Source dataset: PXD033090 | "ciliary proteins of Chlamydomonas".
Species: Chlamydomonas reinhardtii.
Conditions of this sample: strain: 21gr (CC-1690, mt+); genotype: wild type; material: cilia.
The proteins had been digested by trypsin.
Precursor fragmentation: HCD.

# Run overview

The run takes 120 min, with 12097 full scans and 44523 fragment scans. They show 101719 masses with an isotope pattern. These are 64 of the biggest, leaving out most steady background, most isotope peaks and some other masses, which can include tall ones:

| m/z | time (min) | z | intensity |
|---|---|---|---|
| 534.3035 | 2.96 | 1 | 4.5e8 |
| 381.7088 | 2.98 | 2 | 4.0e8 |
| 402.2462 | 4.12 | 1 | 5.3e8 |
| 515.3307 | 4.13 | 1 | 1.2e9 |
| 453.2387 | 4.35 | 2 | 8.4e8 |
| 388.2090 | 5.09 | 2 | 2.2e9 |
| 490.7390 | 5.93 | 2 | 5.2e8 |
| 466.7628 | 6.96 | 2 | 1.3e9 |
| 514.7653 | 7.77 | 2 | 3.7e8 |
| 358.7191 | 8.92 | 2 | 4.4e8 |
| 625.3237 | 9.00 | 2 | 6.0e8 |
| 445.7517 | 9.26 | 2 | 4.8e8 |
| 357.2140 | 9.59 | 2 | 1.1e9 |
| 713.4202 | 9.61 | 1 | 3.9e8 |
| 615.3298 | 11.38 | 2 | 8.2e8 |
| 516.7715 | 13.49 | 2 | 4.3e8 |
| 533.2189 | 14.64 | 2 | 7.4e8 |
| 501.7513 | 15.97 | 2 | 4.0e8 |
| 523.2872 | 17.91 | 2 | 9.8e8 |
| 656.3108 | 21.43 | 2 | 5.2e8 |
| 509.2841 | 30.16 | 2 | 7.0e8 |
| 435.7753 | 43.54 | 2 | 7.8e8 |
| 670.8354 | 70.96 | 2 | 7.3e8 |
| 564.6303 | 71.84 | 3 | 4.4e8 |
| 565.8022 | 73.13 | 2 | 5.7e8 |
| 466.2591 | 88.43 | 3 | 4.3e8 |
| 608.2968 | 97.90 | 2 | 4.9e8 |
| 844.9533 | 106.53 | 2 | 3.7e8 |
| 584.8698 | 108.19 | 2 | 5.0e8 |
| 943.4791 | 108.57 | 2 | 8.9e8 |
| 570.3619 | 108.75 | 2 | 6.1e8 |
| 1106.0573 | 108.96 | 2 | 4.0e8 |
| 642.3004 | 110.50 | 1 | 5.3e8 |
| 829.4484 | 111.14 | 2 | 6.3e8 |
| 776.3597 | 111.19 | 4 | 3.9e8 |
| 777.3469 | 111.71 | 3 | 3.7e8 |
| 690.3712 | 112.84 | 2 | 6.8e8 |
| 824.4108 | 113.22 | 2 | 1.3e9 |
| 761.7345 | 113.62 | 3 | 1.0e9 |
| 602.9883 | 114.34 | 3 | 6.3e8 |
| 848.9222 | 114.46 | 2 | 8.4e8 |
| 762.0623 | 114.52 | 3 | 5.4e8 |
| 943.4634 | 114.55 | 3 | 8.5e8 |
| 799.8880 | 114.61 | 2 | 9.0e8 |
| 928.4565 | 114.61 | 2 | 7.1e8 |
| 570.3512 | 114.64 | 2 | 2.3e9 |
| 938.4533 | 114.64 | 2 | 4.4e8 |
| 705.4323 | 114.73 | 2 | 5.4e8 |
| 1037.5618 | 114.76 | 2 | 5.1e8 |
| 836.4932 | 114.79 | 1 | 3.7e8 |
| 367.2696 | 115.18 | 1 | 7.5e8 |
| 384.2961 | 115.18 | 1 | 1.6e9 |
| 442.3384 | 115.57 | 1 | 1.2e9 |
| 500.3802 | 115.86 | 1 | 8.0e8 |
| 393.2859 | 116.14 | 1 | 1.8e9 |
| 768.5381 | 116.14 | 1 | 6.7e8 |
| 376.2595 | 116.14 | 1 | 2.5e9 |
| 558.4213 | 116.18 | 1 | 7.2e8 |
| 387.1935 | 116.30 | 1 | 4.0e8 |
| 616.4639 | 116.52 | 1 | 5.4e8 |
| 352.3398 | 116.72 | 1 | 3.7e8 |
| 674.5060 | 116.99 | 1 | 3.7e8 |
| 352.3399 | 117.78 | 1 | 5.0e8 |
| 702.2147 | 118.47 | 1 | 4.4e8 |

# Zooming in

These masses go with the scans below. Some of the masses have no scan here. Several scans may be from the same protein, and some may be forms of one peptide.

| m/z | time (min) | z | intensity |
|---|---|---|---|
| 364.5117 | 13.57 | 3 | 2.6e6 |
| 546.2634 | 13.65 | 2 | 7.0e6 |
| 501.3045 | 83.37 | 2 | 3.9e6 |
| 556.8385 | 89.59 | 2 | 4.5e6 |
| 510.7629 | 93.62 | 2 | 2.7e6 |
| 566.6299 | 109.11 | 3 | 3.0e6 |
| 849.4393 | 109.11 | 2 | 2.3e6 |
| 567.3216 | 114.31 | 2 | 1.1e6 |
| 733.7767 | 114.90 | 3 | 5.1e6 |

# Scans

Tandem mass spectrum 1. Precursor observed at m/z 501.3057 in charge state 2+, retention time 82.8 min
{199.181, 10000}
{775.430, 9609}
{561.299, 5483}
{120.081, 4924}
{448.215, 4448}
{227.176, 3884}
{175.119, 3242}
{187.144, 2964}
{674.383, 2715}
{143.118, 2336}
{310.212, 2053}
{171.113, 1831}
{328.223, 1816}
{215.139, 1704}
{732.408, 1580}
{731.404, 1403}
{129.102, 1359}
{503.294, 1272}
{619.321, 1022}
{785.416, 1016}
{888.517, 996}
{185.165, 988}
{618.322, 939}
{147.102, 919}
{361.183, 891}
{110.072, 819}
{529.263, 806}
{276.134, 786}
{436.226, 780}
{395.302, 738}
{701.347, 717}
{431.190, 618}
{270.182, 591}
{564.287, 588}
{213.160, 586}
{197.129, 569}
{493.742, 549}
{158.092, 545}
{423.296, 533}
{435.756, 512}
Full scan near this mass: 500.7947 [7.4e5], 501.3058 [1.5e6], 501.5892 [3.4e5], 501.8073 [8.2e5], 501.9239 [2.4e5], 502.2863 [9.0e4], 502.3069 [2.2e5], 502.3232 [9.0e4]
Assignments: {"a2": 199.181, "y7": 775.430, "y5": 561.299, "y4": 448.215, "b2": 227.176, "y1": 175.119, "internal LT-CO": 187.144, "y6": 674.383, "b3-H2O": 310.212, "b3": 328.223, "internal LT": 215.139, "y8": 888.517, "y3": 361.183, "y4-NH3": 431.190, "internal LT-H2O": 197.129, "y1-NH3": 158.092, "b4-H2O": 423.296, "y8-H2O²⁺": 435.756}
First choice: LLTLLSGER - 99%
Protein: Dynein-1-beta heavy chain, flagellar inner arm I1 complex (DHC10, Q9MBF8)
Looks chimeric with: GLVLDGLASR (2+), giving b2 171.113, b3 270.182, y5 503.294, y6 618.322, y7 731.404

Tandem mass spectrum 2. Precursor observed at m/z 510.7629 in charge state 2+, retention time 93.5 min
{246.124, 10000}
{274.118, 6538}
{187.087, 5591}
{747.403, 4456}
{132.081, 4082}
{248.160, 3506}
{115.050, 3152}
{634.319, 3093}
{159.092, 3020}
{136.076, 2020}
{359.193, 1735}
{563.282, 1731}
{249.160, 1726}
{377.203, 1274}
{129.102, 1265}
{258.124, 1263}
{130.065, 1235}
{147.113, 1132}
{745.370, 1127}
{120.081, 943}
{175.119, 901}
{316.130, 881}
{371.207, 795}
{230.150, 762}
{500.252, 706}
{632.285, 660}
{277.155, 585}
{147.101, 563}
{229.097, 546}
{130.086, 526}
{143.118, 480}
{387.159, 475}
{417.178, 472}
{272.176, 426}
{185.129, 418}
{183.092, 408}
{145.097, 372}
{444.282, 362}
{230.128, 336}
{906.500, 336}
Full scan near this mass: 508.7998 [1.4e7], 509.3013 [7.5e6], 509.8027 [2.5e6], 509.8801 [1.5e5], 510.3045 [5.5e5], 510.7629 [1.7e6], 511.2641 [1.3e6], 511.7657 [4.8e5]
Assignments: {"a2": 246.124, "b2": 274.118, "y6": 747.403, "y2": 248.160, "y5": 634.319, "Imm-W": 159.092, "y3-H2O": 359.193, "y4": 563.282, "y3": 377.203, "y1-H2O": 129.102, "internal AW": 258.124, "y1": 147.113, "internal WE": 316.130, "internal WLA": 371.207, "y2-H2O": 230.150, "internal LAWE": 500.252, "y1-NH3": 130.086, "internal WET": 417.178, "internal LA": 185.129, "internal AW-CO": 230.128}
First choice: SWLAWETK - 99%
Protein: Dynein-1-beta heavy chain, flagellar inner arm I1 complex (DHC10, Q9MBF8)

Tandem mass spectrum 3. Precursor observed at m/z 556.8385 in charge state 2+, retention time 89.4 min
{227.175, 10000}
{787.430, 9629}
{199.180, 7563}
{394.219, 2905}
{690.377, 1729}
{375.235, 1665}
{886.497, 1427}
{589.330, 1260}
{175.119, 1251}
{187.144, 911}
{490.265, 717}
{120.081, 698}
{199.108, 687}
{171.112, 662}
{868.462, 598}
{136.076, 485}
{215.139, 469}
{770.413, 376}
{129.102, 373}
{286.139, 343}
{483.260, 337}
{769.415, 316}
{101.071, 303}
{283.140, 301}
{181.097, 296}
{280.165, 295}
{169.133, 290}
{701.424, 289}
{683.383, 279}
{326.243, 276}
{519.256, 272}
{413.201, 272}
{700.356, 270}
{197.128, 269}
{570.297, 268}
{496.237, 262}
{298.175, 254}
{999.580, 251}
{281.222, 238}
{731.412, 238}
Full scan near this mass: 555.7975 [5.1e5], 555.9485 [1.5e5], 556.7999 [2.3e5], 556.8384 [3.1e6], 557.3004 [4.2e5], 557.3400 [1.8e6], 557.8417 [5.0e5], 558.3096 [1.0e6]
Assignments: {"b2": 227.175, "y7": 787.430, "a2": 199.180, "y7²⁺": 394.219, "y6": 690.377, "y3": 375.235, "y8": 886.497, "y5": 589.330, "y1": 175.119, "y4": 490.265, "internal PT": 199.108, "internal PT-CO": 171.112, "y7-H2O": 769.415, "internal PT-H2O": 181.097, "internal VPT-H2O": 280.165, "internal VP-CO": 169.133, "b3": 326.243, "internal PTVD": 413.201, "internal VP": 197.128, "internal VPT": 298.175, "y9": 999.580}
First choice: ILVPTVDTVR - 50%; alternatively IIVPTVDTVR - 50%
The I/L forms fit the peaks equally well.
Protein: Dynein-1-beta heavy chain, flagellar inner arm I1 complex (DHC10, Q9MBF8)

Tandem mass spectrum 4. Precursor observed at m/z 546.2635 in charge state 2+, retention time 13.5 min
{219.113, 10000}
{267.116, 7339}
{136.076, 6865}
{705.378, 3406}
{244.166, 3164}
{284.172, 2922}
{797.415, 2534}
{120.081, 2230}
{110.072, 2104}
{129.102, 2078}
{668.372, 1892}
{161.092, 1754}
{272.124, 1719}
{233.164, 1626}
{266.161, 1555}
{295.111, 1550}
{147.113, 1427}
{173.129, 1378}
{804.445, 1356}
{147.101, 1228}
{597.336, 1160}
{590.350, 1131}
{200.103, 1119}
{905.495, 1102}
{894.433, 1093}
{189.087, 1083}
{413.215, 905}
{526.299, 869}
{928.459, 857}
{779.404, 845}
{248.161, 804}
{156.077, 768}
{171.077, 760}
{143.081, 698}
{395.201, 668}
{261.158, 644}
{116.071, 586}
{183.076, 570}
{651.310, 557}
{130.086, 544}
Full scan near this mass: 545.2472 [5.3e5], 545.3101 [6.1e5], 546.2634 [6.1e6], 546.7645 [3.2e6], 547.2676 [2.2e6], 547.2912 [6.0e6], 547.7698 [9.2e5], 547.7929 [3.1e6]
Assignments: {"a2": 267.116, "Imm-Y": 136.076, "y2": 284.172, "y7": 797.415, "Imm-H": 110.072, "y1-H2O": 129.102, "y6": 668.372, "internal EAA": 272.124, "y2-H2O": 266.161, "b2": 295.111, "y1": 147.113, "y5": 597.336, "y3": 413.215, "y4": 526.299, "y8": 928.459, "y7-H2O": 779.404, "internal AA": 143.081, "y3-H2O": 395.201, "y1-NH3": 130.086}
First choice: YMEAALEHK - 99%
Protein: Dynein-1-beta heavy chain, flagellar inner arm I1 complex (DHC10, Q9MBF8)

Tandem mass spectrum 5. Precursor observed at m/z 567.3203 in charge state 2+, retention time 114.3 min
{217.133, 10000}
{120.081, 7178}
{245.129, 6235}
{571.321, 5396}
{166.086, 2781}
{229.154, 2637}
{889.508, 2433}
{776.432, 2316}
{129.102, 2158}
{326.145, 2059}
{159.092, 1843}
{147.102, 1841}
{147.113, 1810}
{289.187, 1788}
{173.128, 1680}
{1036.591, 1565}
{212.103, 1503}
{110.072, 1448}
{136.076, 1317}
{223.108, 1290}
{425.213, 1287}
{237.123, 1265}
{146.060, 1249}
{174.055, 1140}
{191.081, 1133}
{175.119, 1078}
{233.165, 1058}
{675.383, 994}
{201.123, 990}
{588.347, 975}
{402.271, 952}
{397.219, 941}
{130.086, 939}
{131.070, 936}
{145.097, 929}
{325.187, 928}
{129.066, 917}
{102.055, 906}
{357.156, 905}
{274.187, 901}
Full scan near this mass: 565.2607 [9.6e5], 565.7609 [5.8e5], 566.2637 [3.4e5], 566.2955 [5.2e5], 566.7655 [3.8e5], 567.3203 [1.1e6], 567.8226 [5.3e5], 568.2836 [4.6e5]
Assignments: {"a2": 217.133, "Imm-F": 120.081, "b2": 245.129, "y5-NH3": 571.321, "y8": 889.508, "y7": 776.432, "y1-H2O": 129.102, "Imm-W": 159.092, "y1": 147.113, "y3": 289.187, "y9": 1036.591, "y6": 675.383, "y2-NH3": 201.123, "y5": 588.347, "y4": 402.271, "y1-NH3": 130.086}
First choice: PFITSWLAAK - 99%
Protein: Dynein-1-beta heavy chain, flagellar inner arm I1 complex (DHC10, Q9MBF8)

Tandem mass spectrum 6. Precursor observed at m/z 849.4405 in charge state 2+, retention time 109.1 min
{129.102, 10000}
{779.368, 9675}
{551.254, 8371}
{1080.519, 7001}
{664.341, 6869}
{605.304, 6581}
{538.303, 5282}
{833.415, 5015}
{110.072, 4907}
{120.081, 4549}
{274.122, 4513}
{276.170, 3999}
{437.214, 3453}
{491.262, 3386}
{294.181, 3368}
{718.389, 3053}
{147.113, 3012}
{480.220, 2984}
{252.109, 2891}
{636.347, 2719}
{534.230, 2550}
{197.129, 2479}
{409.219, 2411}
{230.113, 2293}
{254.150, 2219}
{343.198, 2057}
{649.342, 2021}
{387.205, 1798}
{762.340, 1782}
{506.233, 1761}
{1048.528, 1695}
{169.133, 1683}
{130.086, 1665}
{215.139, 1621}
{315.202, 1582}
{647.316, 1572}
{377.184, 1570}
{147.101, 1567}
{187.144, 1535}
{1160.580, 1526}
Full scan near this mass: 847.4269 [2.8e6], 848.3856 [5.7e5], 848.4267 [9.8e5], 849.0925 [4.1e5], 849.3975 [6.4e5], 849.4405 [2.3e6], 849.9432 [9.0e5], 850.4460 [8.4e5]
Assignments: {"y1-H2O": 129.102, "y9": 1080.519, "y4": 538.303, "Imm-F": 120.081, "y2-H2O": 276.170, "y2": 294.181, "y1": 147.113, "b2-H2O": 197.129, "internal TGA": 230.113, "b3-H2O": 254.150, "b4": 343.198, "y1-NH3": 130.086, "b2": 215.139, "a4": 315.202, "internal TGAF": 377.184, "a2": 187.144, "b11": 1160.580}
First choice: LTGAFKPAMDQPFFK - 90%
Protein: Dynein-1-beta heavy chain, flagellar inner arm I1 complex (DHC10, Q9MBF8)

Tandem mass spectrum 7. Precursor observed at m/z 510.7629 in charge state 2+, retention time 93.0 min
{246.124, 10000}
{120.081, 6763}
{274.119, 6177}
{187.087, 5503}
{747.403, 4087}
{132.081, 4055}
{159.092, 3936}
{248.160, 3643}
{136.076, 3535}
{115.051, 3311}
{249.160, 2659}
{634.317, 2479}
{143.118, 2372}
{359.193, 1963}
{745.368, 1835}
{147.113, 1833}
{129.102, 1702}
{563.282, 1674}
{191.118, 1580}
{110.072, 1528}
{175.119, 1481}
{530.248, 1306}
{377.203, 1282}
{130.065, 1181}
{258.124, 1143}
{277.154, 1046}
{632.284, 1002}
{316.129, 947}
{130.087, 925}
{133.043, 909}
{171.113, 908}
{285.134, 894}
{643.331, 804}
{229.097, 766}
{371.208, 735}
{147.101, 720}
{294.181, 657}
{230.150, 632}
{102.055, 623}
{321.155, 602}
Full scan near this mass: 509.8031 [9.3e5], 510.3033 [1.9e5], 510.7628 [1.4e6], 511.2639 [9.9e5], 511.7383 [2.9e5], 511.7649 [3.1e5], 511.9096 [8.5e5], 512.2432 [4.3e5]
The same precursor as scan 2. The peaks in common include scan 2's b2, y1, y2, y3, y4, y5 and y6.
Assignments: {"a2": 246.124, "b2": 274.119, "y6": 747.403, "Imm-W": 159.092, "y2": 248.160, "y5": 634.317, "y3-H2O": 359.193, "y1": 147.113, "y1-H2O": 129.102, "y4": 563.282, "y3": 377.203, "internal AW": 258.124, "internal WE": 316.129, "y1-NH3": 130.087, "internal WLA": 371.208, "y2-H2O": 230.150, "Imm-E": 102.055}
First choice: SWLAWETK - 99%
Protein: Dynein-1-beta heavy chain, flagellar inner arm I1 complex (DHC10, Q9MBF8)

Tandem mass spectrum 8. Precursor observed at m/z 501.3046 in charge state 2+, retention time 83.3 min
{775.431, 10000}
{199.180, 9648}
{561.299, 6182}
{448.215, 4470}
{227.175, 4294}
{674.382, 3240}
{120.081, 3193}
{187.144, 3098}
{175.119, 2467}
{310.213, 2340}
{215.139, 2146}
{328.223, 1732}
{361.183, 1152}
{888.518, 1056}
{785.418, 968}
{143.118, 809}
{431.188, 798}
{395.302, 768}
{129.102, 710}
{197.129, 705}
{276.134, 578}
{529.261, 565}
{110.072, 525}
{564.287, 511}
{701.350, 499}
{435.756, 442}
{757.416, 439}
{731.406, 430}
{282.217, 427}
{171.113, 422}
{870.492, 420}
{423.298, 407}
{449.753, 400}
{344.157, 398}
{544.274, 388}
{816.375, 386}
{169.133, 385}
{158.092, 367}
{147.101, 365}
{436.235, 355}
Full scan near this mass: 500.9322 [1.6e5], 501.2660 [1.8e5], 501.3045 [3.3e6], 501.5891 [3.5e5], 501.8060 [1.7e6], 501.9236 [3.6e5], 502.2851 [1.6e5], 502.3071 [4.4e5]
Same precursor as scan 1. Shared peaks include that scan's b3, y1, y3, y4, y5, y6, y7 and y8.
Assignments: {"y7": 775.431, "a2": 199.180, "y5": 561.299, "y4": 448.215, "b2": 227.175, "y6": 674.382, "internal LT-CO": 187.144, "y1": 175.119, "b3-H2O": 310.213, "internal LT": 215.139, "b3": 328.223, "y3": 361.183, "y8": 888.518, "y4-NH3": 431.188, "internal LT-H2O": 197.129, "y8-H2O²⁺": 435.756, "y7-H2O": 757.416, "b4-H2O": 423.298, "y3-NH3": 344.157, "y5-NH3": 544.274, "y1-NH3": 158.092}
First choice: LLTLLSGER - 99%
Protein: Dynein-1-beta heavy chain, flagellar inner arm I1 complex (DHC10, Q9MBF8)

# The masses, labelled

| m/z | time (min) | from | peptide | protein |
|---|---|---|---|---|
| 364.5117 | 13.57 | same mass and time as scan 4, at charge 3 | YMEAALEHK | DHC10 |
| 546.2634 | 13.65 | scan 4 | YMEAALEHK | DHC10 |
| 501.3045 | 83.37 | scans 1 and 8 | LLTLLSGER | DHC10 |
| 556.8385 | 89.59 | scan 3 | ILVPTVDTVR (I or L uncertain) | DHC10 |
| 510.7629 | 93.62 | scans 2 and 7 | SWLAWETK | DHC10 |
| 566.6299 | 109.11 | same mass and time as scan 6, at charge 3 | LTGAFKPAMDQPFFK | DHC10 |
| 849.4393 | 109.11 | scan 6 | LTGAFKPAMDQPFFK | DHC10 |
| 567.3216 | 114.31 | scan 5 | PFITSWLAAK | DHC10 |
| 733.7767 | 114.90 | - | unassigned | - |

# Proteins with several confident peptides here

- Scans 1, 2, 3, 4, 5, 6, 7 and 8: 6 peptides of Dynein-1-beta heavy chain, flagellar inner arm I1 complex (DHC10, Q9MBF8). These scans cover residues 2232-2240, 2281-2290, 2311-2319 and 2446-2478 of its 4513 residues.